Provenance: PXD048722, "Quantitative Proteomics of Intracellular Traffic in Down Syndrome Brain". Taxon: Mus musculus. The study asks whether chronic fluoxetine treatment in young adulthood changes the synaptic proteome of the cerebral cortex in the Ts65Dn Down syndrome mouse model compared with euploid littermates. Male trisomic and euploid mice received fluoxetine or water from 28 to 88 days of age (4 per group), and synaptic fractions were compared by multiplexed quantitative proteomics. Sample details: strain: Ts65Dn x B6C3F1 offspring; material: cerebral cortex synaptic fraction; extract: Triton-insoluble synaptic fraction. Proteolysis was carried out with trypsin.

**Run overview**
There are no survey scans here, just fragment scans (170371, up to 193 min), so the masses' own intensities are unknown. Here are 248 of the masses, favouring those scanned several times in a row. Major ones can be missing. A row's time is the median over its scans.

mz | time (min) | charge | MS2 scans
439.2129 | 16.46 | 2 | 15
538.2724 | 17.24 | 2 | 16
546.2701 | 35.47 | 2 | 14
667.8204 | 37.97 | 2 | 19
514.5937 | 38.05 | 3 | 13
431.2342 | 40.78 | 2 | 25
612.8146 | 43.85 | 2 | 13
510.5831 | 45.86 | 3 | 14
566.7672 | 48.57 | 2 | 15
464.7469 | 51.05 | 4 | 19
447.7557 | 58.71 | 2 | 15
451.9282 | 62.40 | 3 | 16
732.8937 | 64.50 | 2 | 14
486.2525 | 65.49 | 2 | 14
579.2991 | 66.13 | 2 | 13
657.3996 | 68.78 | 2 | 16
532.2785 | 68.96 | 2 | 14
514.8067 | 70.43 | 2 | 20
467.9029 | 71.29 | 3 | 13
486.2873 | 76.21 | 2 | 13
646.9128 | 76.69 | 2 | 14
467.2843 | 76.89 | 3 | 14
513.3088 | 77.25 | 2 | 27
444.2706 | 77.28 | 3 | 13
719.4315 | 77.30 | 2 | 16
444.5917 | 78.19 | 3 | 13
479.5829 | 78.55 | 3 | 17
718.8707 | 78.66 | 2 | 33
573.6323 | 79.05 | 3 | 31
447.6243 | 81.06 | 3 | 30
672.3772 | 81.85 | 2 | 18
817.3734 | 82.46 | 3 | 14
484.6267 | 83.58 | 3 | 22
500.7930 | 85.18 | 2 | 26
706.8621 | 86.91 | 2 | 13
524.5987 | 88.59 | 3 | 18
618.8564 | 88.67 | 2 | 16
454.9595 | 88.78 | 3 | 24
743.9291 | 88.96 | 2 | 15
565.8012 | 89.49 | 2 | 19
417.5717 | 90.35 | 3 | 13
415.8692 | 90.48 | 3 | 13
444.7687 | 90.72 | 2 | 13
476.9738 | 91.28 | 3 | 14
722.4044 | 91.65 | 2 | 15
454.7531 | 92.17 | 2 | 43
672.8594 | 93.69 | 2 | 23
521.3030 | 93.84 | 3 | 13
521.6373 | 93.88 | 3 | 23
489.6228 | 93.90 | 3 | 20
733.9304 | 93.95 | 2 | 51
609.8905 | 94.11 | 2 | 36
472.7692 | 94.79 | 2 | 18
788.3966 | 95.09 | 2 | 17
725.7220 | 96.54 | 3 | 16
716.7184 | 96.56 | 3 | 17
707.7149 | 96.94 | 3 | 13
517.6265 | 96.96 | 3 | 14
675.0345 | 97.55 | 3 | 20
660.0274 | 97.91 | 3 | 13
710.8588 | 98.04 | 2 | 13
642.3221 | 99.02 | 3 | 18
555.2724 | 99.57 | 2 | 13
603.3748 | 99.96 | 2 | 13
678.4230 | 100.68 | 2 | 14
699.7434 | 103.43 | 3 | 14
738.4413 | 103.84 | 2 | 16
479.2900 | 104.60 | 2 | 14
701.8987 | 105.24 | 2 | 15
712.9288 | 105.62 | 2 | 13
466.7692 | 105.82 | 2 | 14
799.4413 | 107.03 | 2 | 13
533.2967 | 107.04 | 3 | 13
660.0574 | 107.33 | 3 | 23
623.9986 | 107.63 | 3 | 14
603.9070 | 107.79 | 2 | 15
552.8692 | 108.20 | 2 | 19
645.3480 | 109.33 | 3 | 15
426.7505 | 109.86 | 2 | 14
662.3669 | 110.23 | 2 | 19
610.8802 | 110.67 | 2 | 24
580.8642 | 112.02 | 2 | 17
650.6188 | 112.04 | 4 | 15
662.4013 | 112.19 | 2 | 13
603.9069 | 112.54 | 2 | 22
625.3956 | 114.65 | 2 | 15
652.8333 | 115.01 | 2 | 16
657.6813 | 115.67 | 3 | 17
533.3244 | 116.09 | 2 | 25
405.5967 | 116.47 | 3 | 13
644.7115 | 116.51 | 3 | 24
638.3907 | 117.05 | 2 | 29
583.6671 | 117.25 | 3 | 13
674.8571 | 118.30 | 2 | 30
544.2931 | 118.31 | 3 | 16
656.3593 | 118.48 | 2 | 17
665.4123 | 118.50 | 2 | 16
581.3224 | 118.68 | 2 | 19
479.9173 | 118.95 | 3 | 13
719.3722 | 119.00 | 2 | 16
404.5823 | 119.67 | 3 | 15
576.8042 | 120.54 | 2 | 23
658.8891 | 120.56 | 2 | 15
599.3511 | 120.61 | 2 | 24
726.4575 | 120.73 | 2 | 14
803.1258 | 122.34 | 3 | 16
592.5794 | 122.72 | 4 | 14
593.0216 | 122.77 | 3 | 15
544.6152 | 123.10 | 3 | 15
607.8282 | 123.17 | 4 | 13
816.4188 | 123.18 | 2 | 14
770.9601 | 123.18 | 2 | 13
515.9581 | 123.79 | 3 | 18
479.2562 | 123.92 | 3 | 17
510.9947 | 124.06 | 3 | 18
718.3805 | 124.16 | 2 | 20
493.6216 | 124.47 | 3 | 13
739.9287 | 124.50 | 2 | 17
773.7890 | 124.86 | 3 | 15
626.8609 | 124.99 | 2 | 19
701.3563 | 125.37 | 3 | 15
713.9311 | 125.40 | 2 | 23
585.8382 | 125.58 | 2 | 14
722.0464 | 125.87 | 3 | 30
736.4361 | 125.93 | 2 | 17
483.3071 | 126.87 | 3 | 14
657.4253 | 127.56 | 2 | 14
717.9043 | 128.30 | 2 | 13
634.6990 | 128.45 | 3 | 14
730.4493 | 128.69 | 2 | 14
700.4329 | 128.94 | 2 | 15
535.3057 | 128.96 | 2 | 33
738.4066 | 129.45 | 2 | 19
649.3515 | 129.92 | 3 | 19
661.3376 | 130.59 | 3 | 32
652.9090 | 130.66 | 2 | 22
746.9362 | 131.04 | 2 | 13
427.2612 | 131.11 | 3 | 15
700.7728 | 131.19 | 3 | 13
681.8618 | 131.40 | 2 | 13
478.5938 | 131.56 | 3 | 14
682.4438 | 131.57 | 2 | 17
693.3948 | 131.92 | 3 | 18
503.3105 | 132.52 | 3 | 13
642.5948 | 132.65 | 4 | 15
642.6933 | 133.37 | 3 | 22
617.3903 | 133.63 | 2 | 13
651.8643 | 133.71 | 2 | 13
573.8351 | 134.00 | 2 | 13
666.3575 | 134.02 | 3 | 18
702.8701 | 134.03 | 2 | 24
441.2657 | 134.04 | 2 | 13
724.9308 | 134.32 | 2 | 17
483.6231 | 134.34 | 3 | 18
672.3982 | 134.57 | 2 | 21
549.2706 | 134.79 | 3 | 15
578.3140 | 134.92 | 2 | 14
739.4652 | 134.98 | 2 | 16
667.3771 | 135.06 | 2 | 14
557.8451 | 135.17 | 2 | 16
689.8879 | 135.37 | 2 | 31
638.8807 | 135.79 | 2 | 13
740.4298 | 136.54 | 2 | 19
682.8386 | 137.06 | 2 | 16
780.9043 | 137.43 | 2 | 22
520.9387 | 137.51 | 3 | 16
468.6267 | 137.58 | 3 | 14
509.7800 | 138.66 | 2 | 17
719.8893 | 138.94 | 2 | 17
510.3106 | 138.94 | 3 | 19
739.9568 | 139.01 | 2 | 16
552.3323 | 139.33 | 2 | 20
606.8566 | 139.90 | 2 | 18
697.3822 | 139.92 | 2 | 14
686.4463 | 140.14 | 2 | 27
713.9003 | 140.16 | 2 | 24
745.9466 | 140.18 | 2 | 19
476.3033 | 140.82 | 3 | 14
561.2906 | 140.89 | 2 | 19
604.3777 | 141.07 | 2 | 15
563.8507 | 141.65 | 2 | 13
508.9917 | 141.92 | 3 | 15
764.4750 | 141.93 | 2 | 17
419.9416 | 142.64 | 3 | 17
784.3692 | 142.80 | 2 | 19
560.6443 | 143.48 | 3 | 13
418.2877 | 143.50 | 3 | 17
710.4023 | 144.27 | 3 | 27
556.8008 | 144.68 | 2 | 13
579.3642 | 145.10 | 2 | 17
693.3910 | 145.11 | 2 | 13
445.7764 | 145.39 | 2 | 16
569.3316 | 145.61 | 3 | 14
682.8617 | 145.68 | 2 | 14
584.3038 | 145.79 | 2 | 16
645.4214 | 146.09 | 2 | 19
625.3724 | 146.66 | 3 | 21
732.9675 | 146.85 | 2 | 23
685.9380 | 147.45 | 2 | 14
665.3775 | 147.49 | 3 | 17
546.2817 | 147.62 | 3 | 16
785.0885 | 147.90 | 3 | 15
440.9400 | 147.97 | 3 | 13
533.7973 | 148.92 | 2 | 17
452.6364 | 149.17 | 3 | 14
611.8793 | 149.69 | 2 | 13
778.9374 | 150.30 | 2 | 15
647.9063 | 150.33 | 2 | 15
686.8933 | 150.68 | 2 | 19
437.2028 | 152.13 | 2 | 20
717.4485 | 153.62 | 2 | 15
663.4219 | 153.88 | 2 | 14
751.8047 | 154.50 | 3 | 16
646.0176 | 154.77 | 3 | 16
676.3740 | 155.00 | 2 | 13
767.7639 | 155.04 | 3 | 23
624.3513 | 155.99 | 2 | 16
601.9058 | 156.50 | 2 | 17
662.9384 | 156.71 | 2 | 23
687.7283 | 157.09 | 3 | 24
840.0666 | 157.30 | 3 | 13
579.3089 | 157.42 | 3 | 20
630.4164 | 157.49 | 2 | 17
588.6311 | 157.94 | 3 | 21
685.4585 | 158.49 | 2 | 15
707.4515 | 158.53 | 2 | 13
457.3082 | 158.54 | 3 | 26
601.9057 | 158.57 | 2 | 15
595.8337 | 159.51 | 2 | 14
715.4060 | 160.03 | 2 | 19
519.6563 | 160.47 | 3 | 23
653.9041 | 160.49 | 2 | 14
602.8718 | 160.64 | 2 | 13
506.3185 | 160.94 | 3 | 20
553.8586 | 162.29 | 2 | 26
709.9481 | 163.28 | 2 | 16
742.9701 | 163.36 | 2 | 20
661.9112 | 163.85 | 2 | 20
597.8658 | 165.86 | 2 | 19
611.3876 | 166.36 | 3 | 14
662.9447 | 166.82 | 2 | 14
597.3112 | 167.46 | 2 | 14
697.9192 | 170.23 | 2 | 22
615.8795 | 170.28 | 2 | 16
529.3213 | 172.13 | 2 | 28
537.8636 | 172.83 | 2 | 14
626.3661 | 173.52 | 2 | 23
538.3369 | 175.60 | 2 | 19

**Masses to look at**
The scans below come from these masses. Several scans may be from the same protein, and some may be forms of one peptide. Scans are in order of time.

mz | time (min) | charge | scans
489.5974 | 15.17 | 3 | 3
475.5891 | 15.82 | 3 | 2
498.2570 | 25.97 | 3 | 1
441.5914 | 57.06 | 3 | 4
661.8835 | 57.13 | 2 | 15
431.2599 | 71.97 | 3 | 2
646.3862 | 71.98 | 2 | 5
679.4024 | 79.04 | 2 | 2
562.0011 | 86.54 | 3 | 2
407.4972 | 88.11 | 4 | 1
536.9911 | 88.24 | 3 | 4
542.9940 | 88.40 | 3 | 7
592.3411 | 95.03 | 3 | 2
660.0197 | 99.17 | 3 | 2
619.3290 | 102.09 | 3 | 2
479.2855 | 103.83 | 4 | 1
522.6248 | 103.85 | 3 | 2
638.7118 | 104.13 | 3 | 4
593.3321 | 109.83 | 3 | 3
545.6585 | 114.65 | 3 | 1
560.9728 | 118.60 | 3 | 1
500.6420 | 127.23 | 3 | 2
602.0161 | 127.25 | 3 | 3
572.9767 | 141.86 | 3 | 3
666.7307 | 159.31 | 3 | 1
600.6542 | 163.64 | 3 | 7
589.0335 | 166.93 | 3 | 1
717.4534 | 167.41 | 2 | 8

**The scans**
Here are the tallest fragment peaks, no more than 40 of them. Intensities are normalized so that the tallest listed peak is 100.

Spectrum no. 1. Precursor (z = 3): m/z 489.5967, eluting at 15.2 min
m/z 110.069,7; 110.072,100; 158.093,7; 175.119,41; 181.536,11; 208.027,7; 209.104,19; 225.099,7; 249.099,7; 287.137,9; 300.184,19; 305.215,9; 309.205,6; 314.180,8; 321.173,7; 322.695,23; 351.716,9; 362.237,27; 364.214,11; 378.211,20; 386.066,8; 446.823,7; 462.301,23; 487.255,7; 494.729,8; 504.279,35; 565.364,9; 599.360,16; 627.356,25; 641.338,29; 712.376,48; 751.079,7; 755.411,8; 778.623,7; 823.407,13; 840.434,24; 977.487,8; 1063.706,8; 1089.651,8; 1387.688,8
Peak labels: 175.119 y1; 504.279 y4; 641.338 y5; 321.173 y5²⁺; 712.376 y6; 840.434 y7; 977.487 y8; 362.237 b1; 627.356 b3; 314.180 b3²⁺; 755.411 b4; 378.211 b4²⁺; 158.093 y1-NH3; 287.137 y2-NH3; 487.255 y4-NH3; 823.407 y7-NH3; 462.301 a2; 599.360 a3; 209.104 internal AH; 225.099 internal HS; 110.072 imm. H; 305.215 cleaved tag
Suggested sequence: [TMTpro]-GQHQAHSLER
Est. probability: 99%
From: Myelin proteolipid protein (Plp1, P60202)

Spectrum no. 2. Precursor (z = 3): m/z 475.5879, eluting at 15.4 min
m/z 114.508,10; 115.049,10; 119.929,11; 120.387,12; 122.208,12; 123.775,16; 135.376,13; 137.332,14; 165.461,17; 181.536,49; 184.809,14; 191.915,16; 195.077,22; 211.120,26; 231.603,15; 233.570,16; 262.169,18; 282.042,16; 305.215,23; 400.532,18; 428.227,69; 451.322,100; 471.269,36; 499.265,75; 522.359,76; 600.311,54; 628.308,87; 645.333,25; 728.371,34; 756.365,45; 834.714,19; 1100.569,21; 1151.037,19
Peak labels: none made
Suggested sequence: not identified

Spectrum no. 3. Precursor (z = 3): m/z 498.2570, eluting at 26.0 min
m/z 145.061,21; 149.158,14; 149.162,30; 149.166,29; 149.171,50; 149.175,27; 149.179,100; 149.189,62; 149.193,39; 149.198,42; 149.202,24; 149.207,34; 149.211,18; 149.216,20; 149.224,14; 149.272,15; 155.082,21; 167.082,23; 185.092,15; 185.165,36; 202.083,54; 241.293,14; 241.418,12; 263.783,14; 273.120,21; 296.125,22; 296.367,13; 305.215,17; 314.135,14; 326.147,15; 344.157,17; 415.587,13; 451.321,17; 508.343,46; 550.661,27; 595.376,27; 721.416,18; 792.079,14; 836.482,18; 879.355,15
Peak labels: 451.321 y1; 508.343 y2; 595.376 y3; 836.482 y6; 145.061 b2; 202.083 b3; 273.120 b4; 344.157 b5; 721.416 y5-H2O; 326.147 b5-H2O; 296.125 internal PSE-H2O; 314.135 internal PSE; 305.215 cleaved tag
Suggested sequence: SGGAAPSEPGSSGK[TMTpro]
Est. probability: 99%
From: Synaptotagmin-7 (Syt7, A0A498WGM0)

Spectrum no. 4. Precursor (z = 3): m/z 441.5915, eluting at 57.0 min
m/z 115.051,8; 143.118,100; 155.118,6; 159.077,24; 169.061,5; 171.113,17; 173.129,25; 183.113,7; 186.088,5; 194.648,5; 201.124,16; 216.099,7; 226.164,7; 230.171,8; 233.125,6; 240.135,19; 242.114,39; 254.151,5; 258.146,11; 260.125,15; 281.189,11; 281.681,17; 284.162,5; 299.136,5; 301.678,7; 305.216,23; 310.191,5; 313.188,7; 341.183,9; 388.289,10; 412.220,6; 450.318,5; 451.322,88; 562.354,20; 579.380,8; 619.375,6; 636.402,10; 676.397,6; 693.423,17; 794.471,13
Peak labels: 451.322 y1; 226.164 y1²⁺; 579.380 y2; 636.402 y3; 693.423 y4; 794.471 y5; 171.113 b2; 258.146 b3; 562.354 y2-NH3; 281.681 y2-NH3²⁺; 619.375 y3-NH3; 310.191 y3-NH3²⁺; 676.397 y4-NH3; 240.135 b3-H2O; 412.220 b5-H2O; 143.118 a2; 115.051 internal GG; 159.077 internal SA; 173.129 internal LS-CO; 183.113 internal LS-H2O; 186.088 internal GQ; 201.124 internal LS; 216.099 internal TGG; 242.114 internal SAT-H2O; 260.125 internal SAT; 305.216 cleaved tag
Suggested sequence: GLSATVTGGQK[TMTpro]
Est. probability: 99%
From: Myelin proteolipid protein (Plp1, P60202)

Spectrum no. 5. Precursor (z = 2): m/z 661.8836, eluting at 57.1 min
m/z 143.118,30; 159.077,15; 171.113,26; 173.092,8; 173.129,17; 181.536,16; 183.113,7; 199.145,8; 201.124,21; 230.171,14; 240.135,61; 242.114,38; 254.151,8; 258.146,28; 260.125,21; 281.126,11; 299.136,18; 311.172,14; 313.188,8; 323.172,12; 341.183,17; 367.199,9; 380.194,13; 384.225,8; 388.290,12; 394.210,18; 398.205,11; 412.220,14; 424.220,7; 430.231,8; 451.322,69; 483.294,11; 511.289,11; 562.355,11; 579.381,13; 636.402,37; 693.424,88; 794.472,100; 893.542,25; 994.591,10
The same neutral mass as scan 4, in a different charge state and at about the same time. The peaks in common include scan 4's b2, b3, y1, y2, y3, y4 and y5.
Peak labels: 451.322 y1; 579.381 y2; 636.402 y3; 693.424 y4; 794.472 y5; 893.542 y6; 994.591 y7; 171.113 b2; 258.146 b3; 430.231 b5; 562.355 y2-NH3; 240.135 b3-H2O; 311.172 b4-H2O; 412.220 b5-H2O; 511.289 b6-H2O; 143.118 a2; 159.077 internal SA; 173.092 internal AT; 173.129 internal LS-CO; 183.113 internal LS-H2O; 201.124 internal LS; 242.114 internal SAT-H2O; 260.125 internal SAT
Suggested sequence: GLSATVTGGQK[TMTpro]
Est. probability: 99%
From: Myelin proteolipid protein (Plp1, P60202)

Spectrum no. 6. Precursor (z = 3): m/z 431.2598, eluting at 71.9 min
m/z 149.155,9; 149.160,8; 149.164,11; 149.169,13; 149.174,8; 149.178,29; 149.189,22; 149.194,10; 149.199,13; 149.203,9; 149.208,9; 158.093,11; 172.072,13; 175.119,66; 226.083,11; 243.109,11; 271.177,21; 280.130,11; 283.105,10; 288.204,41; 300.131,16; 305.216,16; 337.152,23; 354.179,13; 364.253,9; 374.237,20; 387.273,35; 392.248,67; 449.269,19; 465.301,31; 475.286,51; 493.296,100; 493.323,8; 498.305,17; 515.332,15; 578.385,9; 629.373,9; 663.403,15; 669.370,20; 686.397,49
Peak labels: 175.119 y1; 288.204 y2; 387.273 y3; 515.332 y4; 629.373 y5; 686.397 y6; 392.248 b1; 493.296 b2; 663.403 b4; 158.093 y1-NH3; 271.177 y2-NH3; 498.305 y4-NH3; 669.370 y6-NH3; 475.286 b2-H2O; 364.253 a1; 465.301 a2; 578.385 a3; 172.072 internal GN; 243.109 internal NQ; 300.131 internal GNQ; 305.216 cleaved tag
Suggested sequence: [TMTpro]-STIGNQVIR
Est. probability: 99%
From: Dynamin-3 (Dnm3, Q8BZ98)

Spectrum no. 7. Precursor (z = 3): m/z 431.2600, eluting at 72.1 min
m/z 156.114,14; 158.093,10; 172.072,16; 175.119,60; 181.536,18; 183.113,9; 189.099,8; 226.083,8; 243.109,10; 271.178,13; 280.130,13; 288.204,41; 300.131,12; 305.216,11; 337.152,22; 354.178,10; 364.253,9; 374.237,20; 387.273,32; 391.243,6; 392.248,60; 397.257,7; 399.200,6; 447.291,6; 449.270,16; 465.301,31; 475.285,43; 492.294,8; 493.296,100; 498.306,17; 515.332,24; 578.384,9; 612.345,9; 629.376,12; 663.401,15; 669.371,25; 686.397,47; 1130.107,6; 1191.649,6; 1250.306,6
Same precursor as scan 6 and at about the same time. Recurring here: that scan's b2, b4, y1, y2, y3, y4, y5 and y6.
Peak labels: 175.119 y1; 288.204 y2; 387.273 y3; 515.332 y4; 629.376 y5; 686.397 y6; 392.248 b1; 493.296 b2; 663.401 b4; 158.093 y1-NH3; 271.178 y2-NH3; 498.306 y4-NH3; 612.345 y5-NH3; 669.371 y6-NH3; 475.285 b2-H2O; 364.253 a1; 465.301 a2; 578.384 a3; 172.072 internal GN; 243.109 internal NQ; 300.131 internal GNQ; 399.200 internal GNQV; 305.216 cleaved tag
Suggested sequence: [TMTpro]-STIGNQVIR
Est. probability: 99%
From: Dynamin-3 (Dnm3, Q8BZ98)

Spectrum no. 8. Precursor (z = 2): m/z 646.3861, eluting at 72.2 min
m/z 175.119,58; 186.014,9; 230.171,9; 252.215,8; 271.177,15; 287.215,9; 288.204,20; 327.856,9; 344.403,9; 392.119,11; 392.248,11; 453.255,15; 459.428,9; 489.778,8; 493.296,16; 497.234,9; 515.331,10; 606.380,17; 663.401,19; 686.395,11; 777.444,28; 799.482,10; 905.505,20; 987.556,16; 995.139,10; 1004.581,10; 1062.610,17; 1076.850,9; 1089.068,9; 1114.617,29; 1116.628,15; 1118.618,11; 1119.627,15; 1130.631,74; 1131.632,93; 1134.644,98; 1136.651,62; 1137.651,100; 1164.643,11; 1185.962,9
Same neutral mass as scan 6, at another charge and at about the same time. Shared peaks include scan 6's b1, b2, b4, y1, y2, y4 and y6.
Peak labels: 175.119 y1; 288.204 y2; 515.331 y4; 686.395 y6; 799.482 y7; 392.248 b1; 493.296 b2; 606.380 b3; 663.401 b4; 777.444 b5; 905.505 b6; 1004.581 b7; 271.177 y2-NH3
Suggested sequence: [TMTpro]-STIGNQVIR
Est. probability: 99%
From: Dynamin-3 (Dnm3, Q8BZ98)

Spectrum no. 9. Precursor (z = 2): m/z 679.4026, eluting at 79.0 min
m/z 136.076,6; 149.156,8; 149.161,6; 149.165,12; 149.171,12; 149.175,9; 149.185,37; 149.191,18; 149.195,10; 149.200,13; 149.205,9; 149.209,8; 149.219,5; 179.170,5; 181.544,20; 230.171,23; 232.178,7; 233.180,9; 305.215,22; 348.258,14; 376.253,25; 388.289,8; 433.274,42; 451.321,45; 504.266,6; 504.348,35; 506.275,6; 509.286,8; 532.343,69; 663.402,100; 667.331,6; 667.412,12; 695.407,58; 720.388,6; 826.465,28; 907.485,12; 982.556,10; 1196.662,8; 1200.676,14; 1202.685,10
Peak labels: 451.321 y1; 663.402 y3; 826.465 y4; 982.556 y6; 376.253 b1; 433.274 b2; 532.343 b3; 695.407 b4; 907.485 b6; 348.258 a1; 504.348 a3; 667.412 a4; 136.076 imm. Y; 305.215 cleaved tag
Suggested sequence: [TMTpro]-AGVYPDK[TMTpro]
Est. probability: 95%
From: Dynamin-3 (Dnm3, Q8BZ98)

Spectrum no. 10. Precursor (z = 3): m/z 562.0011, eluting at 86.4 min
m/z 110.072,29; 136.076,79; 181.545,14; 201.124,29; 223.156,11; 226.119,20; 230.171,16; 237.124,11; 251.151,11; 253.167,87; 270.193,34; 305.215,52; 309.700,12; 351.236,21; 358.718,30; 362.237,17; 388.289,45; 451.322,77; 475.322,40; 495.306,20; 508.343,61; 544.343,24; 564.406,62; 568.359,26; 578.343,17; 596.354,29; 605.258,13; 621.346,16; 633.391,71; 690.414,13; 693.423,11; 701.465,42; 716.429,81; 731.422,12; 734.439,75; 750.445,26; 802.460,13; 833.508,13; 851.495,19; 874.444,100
Peak labels: 508.343 y2; 693.423 y4; 750.445 y5; 851.495 y6; 362.237 b1; 475.322 b2; 633.391 b4; 734.439 b5; 833.508 b6; 544.343 b3-H2O; 716.429 b5-H2O; 305.215 cleaved tag
Suggested sequence: [TMTpro]-GLSATVTGGQK[TMTpro]G
Est. probability: 99%
From: Myelin proteolipid protein (Plp1, P60202)

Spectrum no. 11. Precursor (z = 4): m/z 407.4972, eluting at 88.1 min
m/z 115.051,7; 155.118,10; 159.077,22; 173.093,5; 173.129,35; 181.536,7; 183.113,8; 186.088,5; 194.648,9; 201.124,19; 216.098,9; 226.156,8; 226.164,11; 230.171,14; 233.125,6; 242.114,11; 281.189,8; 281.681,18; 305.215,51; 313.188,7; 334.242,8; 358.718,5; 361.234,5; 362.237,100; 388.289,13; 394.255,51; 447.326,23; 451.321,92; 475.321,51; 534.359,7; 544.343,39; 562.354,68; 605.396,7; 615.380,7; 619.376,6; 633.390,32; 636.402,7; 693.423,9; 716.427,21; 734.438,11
Against scan 4, the neutral mass is about 304.21 Da heavier. Shared peaks include that scan's y1, y1²⁺, y3 and y4. Moved by the same mass: that scan's b2 to 475.321, b3 to 562.354.
Peak labels: 451.321 y1; 226.164 y1²⁺; 636.402 y3; 693.423 y4; 362.237 b1; 475.321 b2; 562.354 b3; 633.390 b4; 734.438 b5; 281.681 y2-NH3²⁺; 619.376 y3-NH3; 544.343 b3-H2O; 615.380 b4-H2O; 716.427 b5-H2O; 334.242 a1; 447.326 a2; 534.359 a3; 605.396 a4; 115.051 internal GG; 159.077 internal SA; 173.093 internal AT; 173.129 internal LS-CO; 183.113 internal LS-H2O; 186.088 internal GQ; 201.124 internal LS; 216.098 internal TGG; 305.215 cleaved tag
Suggested sequence: [TMTpro]-GLSATVTGGQK[TMTpro]
Est. probability: 99%
From: Myelin proteolipid protein (Plp1, P60202)

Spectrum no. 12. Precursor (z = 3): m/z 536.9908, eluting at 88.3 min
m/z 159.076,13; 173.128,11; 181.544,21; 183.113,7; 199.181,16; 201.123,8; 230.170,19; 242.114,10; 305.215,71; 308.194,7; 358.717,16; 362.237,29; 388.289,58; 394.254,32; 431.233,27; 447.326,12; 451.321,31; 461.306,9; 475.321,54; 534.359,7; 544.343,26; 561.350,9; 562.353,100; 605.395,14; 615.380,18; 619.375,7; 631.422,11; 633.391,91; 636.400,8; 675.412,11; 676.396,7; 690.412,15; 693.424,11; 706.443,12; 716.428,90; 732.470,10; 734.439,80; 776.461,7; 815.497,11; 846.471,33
Peak labels: none made
Suggested sequence: no confident match

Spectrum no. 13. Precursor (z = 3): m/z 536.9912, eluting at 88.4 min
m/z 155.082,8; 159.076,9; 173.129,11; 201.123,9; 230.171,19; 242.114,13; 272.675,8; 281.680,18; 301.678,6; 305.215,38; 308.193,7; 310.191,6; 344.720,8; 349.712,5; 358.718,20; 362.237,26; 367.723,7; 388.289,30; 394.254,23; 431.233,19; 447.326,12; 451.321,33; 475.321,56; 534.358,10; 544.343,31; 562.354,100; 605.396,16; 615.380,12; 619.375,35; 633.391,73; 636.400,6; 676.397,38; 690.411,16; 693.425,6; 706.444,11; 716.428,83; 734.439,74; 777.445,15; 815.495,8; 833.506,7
Peak labels: none made
Suggested sequence: unassigned

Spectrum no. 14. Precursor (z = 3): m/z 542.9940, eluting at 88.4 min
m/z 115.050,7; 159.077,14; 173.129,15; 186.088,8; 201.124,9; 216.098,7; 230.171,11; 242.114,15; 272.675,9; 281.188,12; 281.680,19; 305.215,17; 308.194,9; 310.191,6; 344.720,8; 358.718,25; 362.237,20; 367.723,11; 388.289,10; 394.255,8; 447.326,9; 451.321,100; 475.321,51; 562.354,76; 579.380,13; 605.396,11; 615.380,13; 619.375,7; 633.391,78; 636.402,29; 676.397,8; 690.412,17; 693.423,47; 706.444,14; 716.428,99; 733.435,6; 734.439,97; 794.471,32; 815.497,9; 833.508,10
Same neutral mass as scan 11, at another charge and at about the same time. Recurring here: that scan's b1, b2, b3, b4, b5, y1, y3 and y4.
Peak labels: 451.321 y1; 579.380 y2; 636.402 y3; 693.423 y4; 794.471 y5; 362.237 b1; 475.321 b2; 562.354 b3; 633.391 b4; 734.439 b5; 833.508 b6; 281.680 y2-NH3²⁺; 619.375 y3-NH3; 310.191 y3-NH3²⁺; 676.397 y4-NH3; 615.380 b4-H2O; 716.428 b5-H2O; 815.497 b6-H2O; 447.326 a2; 605.396 a4; 706.444 a5; 115.050 internal GG; 159.077 internal SA; 173.129 internal LS-CO; 186.088 internal GQ; 201.124 internal LS; 216.098 internal TGG; 305.215 cleaved tag
Suggested sequence: [TMTpro]-GLSATVTGGQK[TMTpro]
Est. probability: 99%
From: Myelin proteolipid protein (Plp1, P60202)

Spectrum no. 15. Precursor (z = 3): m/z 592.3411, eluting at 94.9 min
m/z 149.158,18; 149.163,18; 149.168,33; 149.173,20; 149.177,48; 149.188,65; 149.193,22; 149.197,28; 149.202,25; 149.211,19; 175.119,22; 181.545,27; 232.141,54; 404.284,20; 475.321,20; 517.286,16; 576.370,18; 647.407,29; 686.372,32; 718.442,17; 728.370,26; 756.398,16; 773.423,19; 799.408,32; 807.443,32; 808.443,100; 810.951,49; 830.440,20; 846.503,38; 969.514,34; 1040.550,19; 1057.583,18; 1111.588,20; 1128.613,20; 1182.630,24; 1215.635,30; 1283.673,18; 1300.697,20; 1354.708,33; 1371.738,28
Peak labels: 175.119 y1; 232.141 y2; 517.286 y4; 1057.583 y10; 1128.613 y11; 1300.697 y13; 1371.738 y14; 686.372 y14²⁺; 404.284 b1; 475.321 b2; 576.370 b3; 647.407 b4; 718.442 b5; 846.503 b7; 728.370 y6-NH3; 799.408 y7-NH3; 969.514 y9-NH3; 1040.550 y10-NH3; 1111.588 y11-NH3; 1182.630 y12-NH3; 1283.673 y13-NH3; 1354.708 y14-NH3
Suggested sequence: [TMTpro]-VATAAAGLAVEREGR
Est. probability: 99%
From: Synaptotagmin-7 (Syt7, A0A498WGM0)

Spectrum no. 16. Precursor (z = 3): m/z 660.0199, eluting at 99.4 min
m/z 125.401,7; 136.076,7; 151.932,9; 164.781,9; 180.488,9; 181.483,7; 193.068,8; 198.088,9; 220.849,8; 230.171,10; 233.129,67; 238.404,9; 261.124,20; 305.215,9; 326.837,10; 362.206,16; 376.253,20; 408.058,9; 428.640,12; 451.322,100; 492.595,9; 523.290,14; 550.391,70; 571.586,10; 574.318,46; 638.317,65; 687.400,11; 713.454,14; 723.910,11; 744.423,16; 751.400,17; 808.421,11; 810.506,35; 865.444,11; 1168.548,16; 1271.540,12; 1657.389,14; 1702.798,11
Peak labels: 451.322 y1; 550.391 y2; 713.454 y3; 810.506 y4; 376.253 b1; 523.290 b2; 638.317 b3; 751.400 b4; 808.421 b5; 865.444 b6; 1168.548 b9; 574.318 b3-CH4SO; 687.400 b4-CH4SO; 744.423 b5-CH4SO; 233.129 internal PY-CO; 261.124 internal PY; 136.076 imm. Y; 305.215 cleaved tag
Suggested sequence: [TMTpro]-AM[Oxidation]DIGGTSDPYVK[TMTpro]
Est. probability: 99%
From: Synaptotagmin-7 (Syt7, A0A498WGM0)

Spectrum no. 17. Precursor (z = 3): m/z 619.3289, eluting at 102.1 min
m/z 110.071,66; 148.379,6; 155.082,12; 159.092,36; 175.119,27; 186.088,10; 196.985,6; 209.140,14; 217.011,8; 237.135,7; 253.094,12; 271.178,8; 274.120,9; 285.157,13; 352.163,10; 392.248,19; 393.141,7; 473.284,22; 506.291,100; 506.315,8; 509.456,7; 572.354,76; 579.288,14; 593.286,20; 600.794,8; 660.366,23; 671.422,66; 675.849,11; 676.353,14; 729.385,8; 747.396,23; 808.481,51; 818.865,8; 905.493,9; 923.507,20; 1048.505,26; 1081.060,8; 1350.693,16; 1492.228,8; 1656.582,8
Peak labels: 175.119 y1; 473.284 y4; 572.354 y5; 671.422 y6; 808.481 y7; 923.507 y8; 1350.693 y12; 675.849 y12²⁺; 392.248 b1; 506.291 b2; 660.366 b4; 747.396 b5; 1048.505 b7; 593.286 b8²⁺; 271.178 y2-NH3; 905.493 y8-H2O; 729.385 b5-H2O; 155.082 internal PG; 186.088 internal GQ; 209.140 internal HV-CO; 237.135 internal HV; 253.094 internal DH; 274.120 internal SW; 285.157 internal VGQ; 352.163 internal DHV; 110.071 imm. H; 159.092 imm. W; 676.353 y12²⁺ iso1
Suggested sequence: [TMTpro]-SNPGSWDHVVGQIR
Est. probability: 99%
From: Synaptotagmin-7 (Syt7, A0A498WGM0)

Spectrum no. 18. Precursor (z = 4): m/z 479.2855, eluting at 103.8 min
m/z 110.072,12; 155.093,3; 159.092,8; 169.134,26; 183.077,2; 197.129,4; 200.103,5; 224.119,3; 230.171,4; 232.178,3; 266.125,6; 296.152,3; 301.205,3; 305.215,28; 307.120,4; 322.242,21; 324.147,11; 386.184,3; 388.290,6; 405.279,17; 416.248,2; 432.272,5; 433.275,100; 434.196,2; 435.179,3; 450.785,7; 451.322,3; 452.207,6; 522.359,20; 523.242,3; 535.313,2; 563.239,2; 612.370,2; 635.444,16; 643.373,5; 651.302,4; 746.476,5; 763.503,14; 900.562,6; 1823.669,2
Peak labels: 522.359 y2; 635.444 y3; 763.503 y4; 900.562 y5; 450.785 y5²⁺; 643.373 y8²⁺; 433.275 b1; 746.476 y4-NH3; 535.313 y6-NH3²⁺; 612.370 b3-NH3; 405.279 a1; 169.134 internal PV-CO; 197.129 internal PV; 200.103 internal AQ; 266.125 internal HQ; 296.152 internal WH-CO; 324.147 internal WH; 386.184 internal AQW; 452.207 internal QWH; 523.242 internal AQWH; 110.072 imm. H; 159.092 imm. W; 305.215 cleaved tag
Suggested sequence: [TMTpro]-QPVAQWHQLK[TMTpro]A
Est. probability: 99%
From: Synaptotagmin-7 (Syt7, A0A498WGM0)

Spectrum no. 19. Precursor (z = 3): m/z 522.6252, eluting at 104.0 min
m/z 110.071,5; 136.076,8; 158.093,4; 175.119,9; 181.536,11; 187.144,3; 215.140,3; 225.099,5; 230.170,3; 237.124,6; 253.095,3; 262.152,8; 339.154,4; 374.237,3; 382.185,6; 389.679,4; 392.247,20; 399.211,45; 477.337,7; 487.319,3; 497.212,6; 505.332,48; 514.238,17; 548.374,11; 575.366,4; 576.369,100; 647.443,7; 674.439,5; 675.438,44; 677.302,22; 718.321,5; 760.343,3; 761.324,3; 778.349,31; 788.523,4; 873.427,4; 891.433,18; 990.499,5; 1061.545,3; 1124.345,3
Peak labels: 175.119 y1; 262.152 y2; 399.211 y3; 514.238 y4; 677.302 y5; 339.154 y5²⁺; 778.349 y6; 389.679 y6²⁺; 891.433 y7; 990.499 y8; 1061.545 y9; 392.247 b1; 505.332 b2; 576.369 b3; 675.438 b4; 788.523 b5; 158.093 y1-NH3; 382.185 y3-NH3; 497.212 y4-NH3; 760.343 y6-H2O; 761.324 y6-NH3; 873.427 y7-H2O; 487.319 b2-H2O; 477.337 a2; 548.374 a3; 647.443 a4; 187.144 internal LT-CO; 215.140 internal LT; 225.099 internal HS; 253.095 internal DH; 110.071 imm. H; 136.076 imm. Y
Suggested sequence: [TMTpro]-SLAVLTYDHSR
Est. probability: 99%
From: Receptor-type tyrosine-protein phosphatase N2 (Ptprn2, P80560)

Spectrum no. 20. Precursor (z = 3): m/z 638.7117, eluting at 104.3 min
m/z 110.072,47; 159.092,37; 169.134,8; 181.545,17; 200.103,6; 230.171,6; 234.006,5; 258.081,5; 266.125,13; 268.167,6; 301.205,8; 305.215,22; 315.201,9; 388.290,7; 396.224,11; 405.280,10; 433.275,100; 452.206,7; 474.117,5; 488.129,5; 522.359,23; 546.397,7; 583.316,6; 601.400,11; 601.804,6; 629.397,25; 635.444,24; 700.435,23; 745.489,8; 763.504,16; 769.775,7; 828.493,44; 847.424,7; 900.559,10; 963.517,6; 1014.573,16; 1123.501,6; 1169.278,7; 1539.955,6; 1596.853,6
Same neutral mass as scan 18, in a different charge state and at about the same time. The peaks in common include scan 18's b1, y2, y3, y4 and y5.
Peak labels: 522.359 y2; 635.444 y3; 763.504 y4; 900.559 y5; 433.275 b1; 629.397 b3; 700.435 b4; 828.493 b5; 1014.573 b6; 745.489 y4-H2O; 405.280 a1; 601.400 a3; 200.103 internal AQ; 266.125 internal HQ; 268.167 internal PVA; 396.224 internal PVAQ; 452.206 internal QWH; 546.397 internal LK[TMTpro]; 110.072 imm. H; 159.092 imm. W; 305.215 cleaved tag
Suggested sequence: [TMTpro]-QPVAQWHQLK[TMTpro]A
Est. probability: 99%
From: Synaptotagmin-7 (Syt7, A0A498WGM0)

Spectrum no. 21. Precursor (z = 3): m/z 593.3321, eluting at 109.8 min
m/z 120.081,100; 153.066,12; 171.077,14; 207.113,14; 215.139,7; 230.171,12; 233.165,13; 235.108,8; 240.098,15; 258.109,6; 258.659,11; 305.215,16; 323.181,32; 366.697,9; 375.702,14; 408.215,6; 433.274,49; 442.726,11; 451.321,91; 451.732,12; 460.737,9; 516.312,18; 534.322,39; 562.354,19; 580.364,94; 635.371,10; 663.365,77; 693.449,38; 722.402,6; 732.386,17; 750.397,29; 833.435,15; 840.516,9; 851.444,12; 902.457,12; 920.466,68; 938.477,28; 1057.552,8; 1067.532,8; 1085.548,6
Peak labels: 451.321 y1; 580.364 y2; 693.449 y3; 840.516 y4; 433.274 b1; 534.322 b2; 663.365 b3; 750.397 b4; 851.444 b5; 938.477 b6; 1085.548 b7; 562.354 y2-H2O; 516.312 b2-H2O; 732.386 b4-H2O; 833.435 b5-H2O; 920.466 b6-H2O; 1067.532 b7-H2O; 635.371 a3; 722.402 a4; 1057.552 a7; 207.113 internal SF-CO; 235.108 internal SF; 120.081 imm. F; 305.215 cleaved tag
Suggested sequence: [TMTpro]-QTESTSFLEK[TMTpro]
Est. probability: 99%
From: Proteasome subunit alpha type-6 (Psma6, Q9QUM9)

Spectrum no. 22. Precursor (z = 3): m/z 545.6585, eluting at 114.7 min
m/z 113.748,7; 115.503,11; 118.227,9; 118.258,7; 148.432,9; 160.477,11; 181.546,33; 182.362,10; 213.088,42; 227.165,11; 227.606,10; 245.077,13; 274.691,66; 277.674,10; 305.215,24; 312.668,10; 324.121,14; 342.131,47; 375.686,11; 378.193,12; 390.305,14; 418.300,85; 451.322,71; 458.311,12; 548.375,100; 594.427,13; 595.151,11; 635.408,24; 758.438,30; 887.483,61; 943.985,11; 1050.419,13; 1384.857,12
Peak labels: 451.322 y1; 548.375 y2; 274.691 y2²⁺; 635.408 y3; 418.300 b1; 758.438 b4; 887.483 b5; 390.305 a1; 213.088 internal PD; 245.077 internal DE; 324.121 internal PDE-H2O; 342.131 internal PDE; 305.215 cleaved tag
Suggested sequence: [TMTpro]-LQPDELSPK[TMTpro]
Est. probability: 99%
From: Receptor-type tyrosine-protein phosphatase N2 (Ptprn2, P80560)

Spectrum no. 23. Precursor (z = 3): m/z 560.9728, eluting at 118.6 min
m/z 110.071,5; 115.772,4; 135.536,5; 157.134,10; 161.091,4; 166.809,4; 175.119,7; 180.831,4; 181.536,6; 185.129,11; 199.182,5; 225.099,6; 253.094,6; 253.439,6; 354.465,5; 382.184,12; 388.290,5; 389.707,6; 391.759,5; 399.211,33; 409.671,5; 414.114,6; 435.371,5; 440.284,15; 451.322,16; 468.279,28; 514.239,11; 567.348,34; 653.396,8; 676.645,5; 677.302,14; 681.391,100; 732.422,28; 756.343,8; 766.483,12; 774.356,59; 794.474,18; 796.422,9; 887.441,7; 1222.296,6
Peak labels: 175.119 y1; 399.211 y3; 514.239 y4; 677.302 y5; 774.356 y6; 887.441 y7; 468.279 b1; 567.348 b2; 681.391 b3; 794.474 b4; 382.184 y3-NH3; 756.343 y6-H2O; 440.284 a1; 653.396 a3; 766.483 a4; 225.099 internal HS; 253.094 internal DH; 110.071 imm. H
Suggested sequence: [TMTpro]-YVNILPYDHSR
Est. probability: 99%
From: Receptor-type tyrosine-protein phosphatase alpha (Ptpra, Q91V35)

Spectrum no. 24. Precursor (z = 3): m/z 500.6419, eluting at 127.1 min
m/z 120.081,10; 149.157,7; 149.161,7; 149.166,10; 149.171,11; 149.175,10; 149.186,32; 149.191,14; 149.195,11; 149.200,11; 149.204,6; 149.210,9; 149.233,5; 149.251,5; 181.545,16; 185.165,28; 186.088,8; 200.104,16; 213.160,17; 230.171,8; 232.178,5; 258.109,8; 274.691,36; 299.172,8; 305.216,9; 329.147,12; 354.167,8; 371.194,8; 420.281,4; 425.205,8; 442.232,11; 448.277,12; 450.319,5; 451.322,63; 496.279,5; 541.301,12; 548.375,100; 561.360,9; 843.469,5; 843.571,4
Peak labels: 451.322 y1; 548.375 y2; 274.691 y2²⁺; 213.160 b2; 541.301 b5; 185.165 a2; 186.088 internal AN; 200.104 internal AQ; 258.109 internal QE; 299.172 internal LAN; 329.147 internal AQE; 371.194 internal QEL; 442.232 internal IAQE; 305.216 cleaved tag
Suggested sequence: VIAQELANLPK[TMTpro]
Est. probability: 70%
Also possible: other (30%)
From: Receptor-type tyrosine-protein phosphatase N2 (Ptprn2, P80560), if the peptide is right

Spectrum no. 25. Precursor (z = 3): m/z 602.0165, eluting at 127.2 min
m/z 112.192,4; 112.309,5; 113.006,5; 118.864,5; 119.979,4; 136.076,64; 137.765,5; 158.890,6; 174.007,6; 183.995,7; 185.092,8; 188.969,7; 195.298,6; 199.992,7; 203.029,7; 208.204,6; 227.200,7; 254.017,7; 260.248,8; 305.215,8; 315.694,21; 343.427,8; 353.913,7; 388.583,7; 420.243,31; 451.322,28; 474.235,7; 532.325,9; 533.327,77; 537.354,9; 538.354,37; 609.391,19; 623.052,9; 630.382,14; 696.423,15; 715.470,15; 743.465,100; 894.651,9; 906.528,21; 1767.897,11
Peak labels: 451.322 y1; 538.354 y2; 609.391 y3; 696.423 y4; 420.243 b1; 533.327 b2; 630.382 b3; 743.465 b4; 906.528 b5; 715.470 a4; 136.076 imm. Y; 305.215 cleaved tag
Suggested sequence: [TMTpro]-DLPIYTTSASK[TMTpro]
Est. probability: 99%
From: Palmitoyltransferase ZDHHC20 (Zdhhc20, Q5Y5T1)

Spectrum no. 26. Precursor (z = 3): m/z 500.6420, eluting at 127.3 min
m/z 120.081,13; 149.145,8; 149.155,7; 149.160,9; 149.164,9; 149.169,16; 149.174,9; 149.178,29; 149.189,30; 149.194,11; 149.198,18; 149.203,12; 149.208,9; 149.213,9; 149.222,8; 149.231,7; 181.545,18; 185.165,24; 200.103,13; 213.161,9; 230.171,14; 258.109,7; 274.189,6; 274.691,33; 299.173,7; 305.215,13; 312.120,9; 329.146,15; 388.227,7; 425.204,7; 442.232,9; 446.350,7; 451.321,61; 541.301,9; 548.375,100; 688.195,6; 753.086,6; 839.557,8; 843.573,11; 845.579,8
Peak labels: 451.321 y1; 548.375 y2; 274.691 y2²⁺; 213.161 b2; 541.301 b5; 185.165 a2; 299.173 internal LAN; 329.146 internal AQE; 442.232 internal IAQE; 305.215 cleaved tag
Suggested sequence: VIAQELANLPK[TMTpro]
Est. probability: 70%
Also possible: other (30%)
From: Receptor-type tyrosine-protein phosphatase N2 (Ptprn2, P80560), if the peptide is right

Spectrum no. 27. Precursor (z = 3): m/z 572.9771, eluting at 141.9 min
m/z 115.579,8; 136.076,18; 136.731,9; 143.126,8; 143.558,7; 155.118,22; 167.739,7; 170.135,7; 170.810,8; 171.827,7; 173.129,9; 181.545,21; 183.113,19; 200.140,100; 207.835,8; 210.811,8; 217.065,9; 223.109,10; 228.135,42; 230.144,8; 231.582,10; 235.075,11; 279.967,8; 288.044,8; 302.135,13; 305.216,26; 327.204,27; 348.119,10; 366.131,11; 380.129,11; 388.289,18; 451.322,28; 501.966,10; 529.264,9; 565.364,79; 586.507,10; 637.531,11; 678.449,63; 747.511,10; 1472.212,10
Peak labels: 451.322 y1; 565.364 y2; 678.449 y3; 228.135 b2; 327.204 b3; 529.264 b5; 200.140 a2; 217.065 internal M[Oxidation]S-H2O; 235.075 internal M[Oxidation]S; 302.135 internal VDS; 348.119 internal DSY-H2O; 366.131 internal DSY; 136.076 imm. Y; 305.216 cleaved tag
Suggested sequence: NLVDSYM[Oxidation]SIINK[TMTpro]
Est. probability: 99%
From: Dynamin-3 (Dnm3, Q8BZ98)

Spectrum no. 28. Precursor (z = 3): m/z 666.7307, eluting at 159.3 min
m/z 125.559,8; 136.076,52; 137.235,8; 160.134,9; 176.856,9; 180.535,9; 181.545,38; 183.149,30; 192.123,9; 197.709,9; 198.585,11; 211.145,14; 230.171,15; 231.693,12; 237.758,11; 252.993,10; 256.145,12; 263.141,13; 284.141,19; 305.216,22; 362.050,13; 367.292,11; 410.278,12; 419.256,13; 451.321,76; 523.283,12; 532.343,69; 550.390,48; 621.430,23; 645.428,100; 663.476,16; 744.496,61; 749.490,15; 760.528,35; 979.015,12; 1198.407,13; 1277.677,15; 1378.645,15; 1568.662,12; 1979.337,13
Peak labels: 451.321 y1; 550.390 y2; 663.476 y3; 760.528 y4; 419.256 b2; 532.343 b3; 645.428 b4; 744.496 b5; 183.149 internal PL-CO; 211.145 internal PL; 263.141 internal VY; 136.076 imm. Y; 305.216 cleaved tag
Suggested sequence: [TMTpro]-GGLIVYEDSPLVK[TMTpro]
Est. probability: 99%
From: von Willebrand factor A domain-containing protein 8 (Vwa8, Q8CC88)

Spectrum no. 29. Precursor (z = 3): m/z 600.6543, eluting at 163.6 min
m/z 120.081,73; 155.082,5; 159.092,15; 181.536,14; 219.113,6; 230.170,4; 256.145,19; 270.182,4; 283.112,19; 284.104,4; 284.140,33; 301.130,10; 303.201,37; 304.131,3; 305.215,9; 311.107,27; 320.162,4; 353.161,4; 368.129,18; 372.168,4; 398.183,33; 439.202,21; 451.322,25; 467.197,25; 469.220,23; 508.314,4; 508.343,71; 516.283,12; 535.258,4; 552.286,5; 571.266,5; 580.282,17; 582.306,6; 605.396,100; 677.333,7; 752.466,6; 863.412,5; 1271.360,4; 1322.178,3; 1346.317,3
Peak labels: 451.322 y1; 508.343 y2; 605.396 y3; 303.201 y3²⁺; 752.466 y4; 311.107 b2; 368.129 b3; 467.197 b4; 580.282 b5; 677.333 b6; 863.412 b7; 304.131 b3-CH4SO; 516.283 b5-CH4SO; 283.112 a2; 439.202 a4; 552.286 a5; 155.082 internal PG; 219.113 internal AF; 256.145 internal PW-CO; 270.182 internal GVL; 284.140 internal PW; 301.130 internal WN; 320.162 internal YGV; 372.168 internal WNA; 398.183 internal PWN; 469.220 internal PWNA; 120.081 imm. F; 159.092 imm. W; 305.215 cleaved tag
Suggested sequence: M[Oxidation]YGVLPWNAFPGK[TMTpro]
Est. probability: 99%
From: Myelin proteolipid protein (Plp1, P60202)

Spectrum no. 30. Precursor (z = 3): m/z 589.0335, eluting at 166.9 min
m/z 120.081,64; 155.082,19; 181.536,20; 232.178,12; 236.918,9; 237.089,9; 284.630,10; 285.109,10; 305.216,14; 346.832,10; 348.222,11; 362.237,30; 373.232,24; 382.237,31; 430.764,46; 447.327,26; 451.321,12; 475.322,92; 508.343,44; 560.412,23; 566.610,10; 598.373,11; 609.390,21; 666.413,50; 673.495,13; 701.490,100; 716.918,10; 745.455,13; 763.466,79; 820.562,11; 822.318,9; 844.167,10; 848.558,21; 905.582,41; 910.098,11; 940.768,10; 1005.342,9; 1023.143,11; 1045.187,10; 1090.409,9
Peak labels: 451.321 y1; 508.343 y2; 609.390 y3; 666.413 y4; 763.466 y5; 382.237 y5²⁺; 430.764 y6²⁺; 362.237 b1; 475.322 b2; 701.490 b4; 848.558 b5; 905.582 b6; 745.455 y5-H2O; 373.232 y5-H2O²⁺; 447.327 a2; 560.412 a3; 673.495 a4; 820.562 a5; 155.082 internal GP; 120.081 imm. F; 305.216 cleaved tag
Suggested sequence: [TMTpro]-GILLFGPPGTGK[TMTpro]
Est. probability: 99%
From: Vacuolar protein sorting-associated protein 4B (Vps4b, P46467) (or a close relative)

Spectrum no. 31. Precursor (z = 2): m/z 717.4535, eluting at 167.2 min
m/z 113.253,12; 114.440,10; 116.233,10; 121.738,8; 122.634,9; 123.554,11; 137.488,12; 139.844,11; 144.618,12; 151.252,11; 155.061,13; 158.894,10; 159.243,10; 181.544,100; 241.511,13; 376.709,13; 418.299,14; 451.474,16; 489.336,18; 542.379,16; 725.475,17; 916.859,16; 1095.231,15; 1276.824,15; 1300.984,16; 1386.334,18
Peak labels: none made
Suggested sequence: unassigned

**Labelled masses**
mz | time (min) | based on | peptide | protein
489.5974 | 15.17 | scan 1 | [TMTpro]-GQHQAHSLER | Plp1
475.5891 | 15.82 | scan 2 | unlabelled | -
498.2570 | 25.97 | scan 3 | SGGAAPSEPGSSGK[TMTpro] | Syt7
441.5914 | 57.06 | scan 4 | GLSATVTGGQK[TMTpro] | Plp1
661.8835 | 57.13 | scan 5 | GLSATVTGGQK[TMTpro] | Plp1
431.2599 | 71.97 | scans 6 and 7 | [TMTpro]-STIGNQVIR | Dnm3
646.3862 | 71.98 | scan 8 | [TMTpro]-STIGNQVIR | Dnm3
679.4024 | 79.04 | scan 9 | [TMTpro]-AGVYPDK[TMTpro] | Dnm3
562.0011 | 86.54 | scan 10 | [TMTpro]-GLSATVTGGQK[TMTpro]G | Plp1
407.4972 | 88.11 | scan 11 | [TMTpro]-GLSATVTGGQK[TMTpro] | Plp1
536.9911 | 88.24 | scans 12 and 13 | unlabelled | -
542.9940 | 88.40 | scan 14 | [TMTpro]-GLSATVTGGQK[TMTpro] | Plp1
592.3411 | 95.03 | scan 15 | [TMTpro]-VATAAAGLAVEREGR | Syt7
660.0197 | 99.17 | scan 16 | [TMTpro]-AM[Oxidation]DIGGTSDPYVK[TMTpro] | Syt7
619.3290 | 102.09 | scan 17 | [TMTpro]-SNPGSWDHVVGQIR | Syt7
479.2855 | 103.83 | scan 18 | [TMTpro]-QPVAQWHQLK[TMTpro]A | Syt7
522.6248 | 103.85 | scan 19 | [TMTpro]-SLAVLTYDHSR | Ptprn2
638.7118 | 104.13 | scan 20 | [TMTpro]-QPVAQWHQLK[TMTpro]A | Syt7
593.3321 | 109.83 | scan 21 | [TMTpro]-QTESTSFLEK[TMTpro] | Psma6
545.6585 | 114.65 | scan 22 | [TMTpro]-LQPDELSPK[TMTpro] | Ptprn2
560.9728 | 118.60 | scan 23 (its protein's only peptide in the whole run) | [TMTpro]-YVNILPYDHSR | Ptpra (rests on one peptide)
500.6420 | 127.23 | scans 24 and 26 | VIAQELANLPK[TMTpro] (uncertain) | Ptprn2, if the peptide is right
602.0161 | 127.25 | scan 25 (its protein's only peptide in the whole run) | [TMTpro]-DLPIYTTSASK[TMTpro] | Zdhhc20 (rests on one peptide)
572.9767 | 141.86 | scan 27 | NLVDSYM[Oxidation]SIINK[TMTpro] | Dnm3
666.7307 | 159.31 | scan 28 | [TMTpro]-GGLIVYEDSPLVK[TMTpro] | Vwa8
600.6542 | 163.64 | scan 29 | M[Oxidation]YGVLPWNAFPGK[TMTpro] | Plp1
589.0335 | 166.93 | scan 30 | [TMTpro]-GILLFGPPGTGK[TMTpro] | Vps4b (or a close relative)
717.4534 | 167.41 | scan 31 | unlabelled | -

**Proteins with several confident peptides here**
- Scans 1, 4, 5, 10, 11, 14 and 29: 4 peptides of Myelin proteolipid protein (Plp1, P60202). These scans cover residues 112-123, 128-137 and 206-218 of its 277 residues.
- Scans 3, 15, 16, 17, 18 and 20: 5 peptides of Synaptotagmin-7 (Syt7, A0A498WGM0). These scans cover residues 125-139, 157-170, 292-305, 579-591 and 677-687 of its 687 residues.
- Scans 6, 7, 8, 9 and 27: 3 peptides of Dynamin-3 (Dnm3, Q8BZ98). These scans cover residues 510-518, 619-625 and 658-669 of its 863 residues.
- Scans 19 and 22: 2 peptides of Receptor-type tyrosine-protein phosphatase N2 (Ptprn2, P80560). These scans cover residues 220-228 and 762-772 of its 1001 residues. Scans 24 and 26 may belong here too.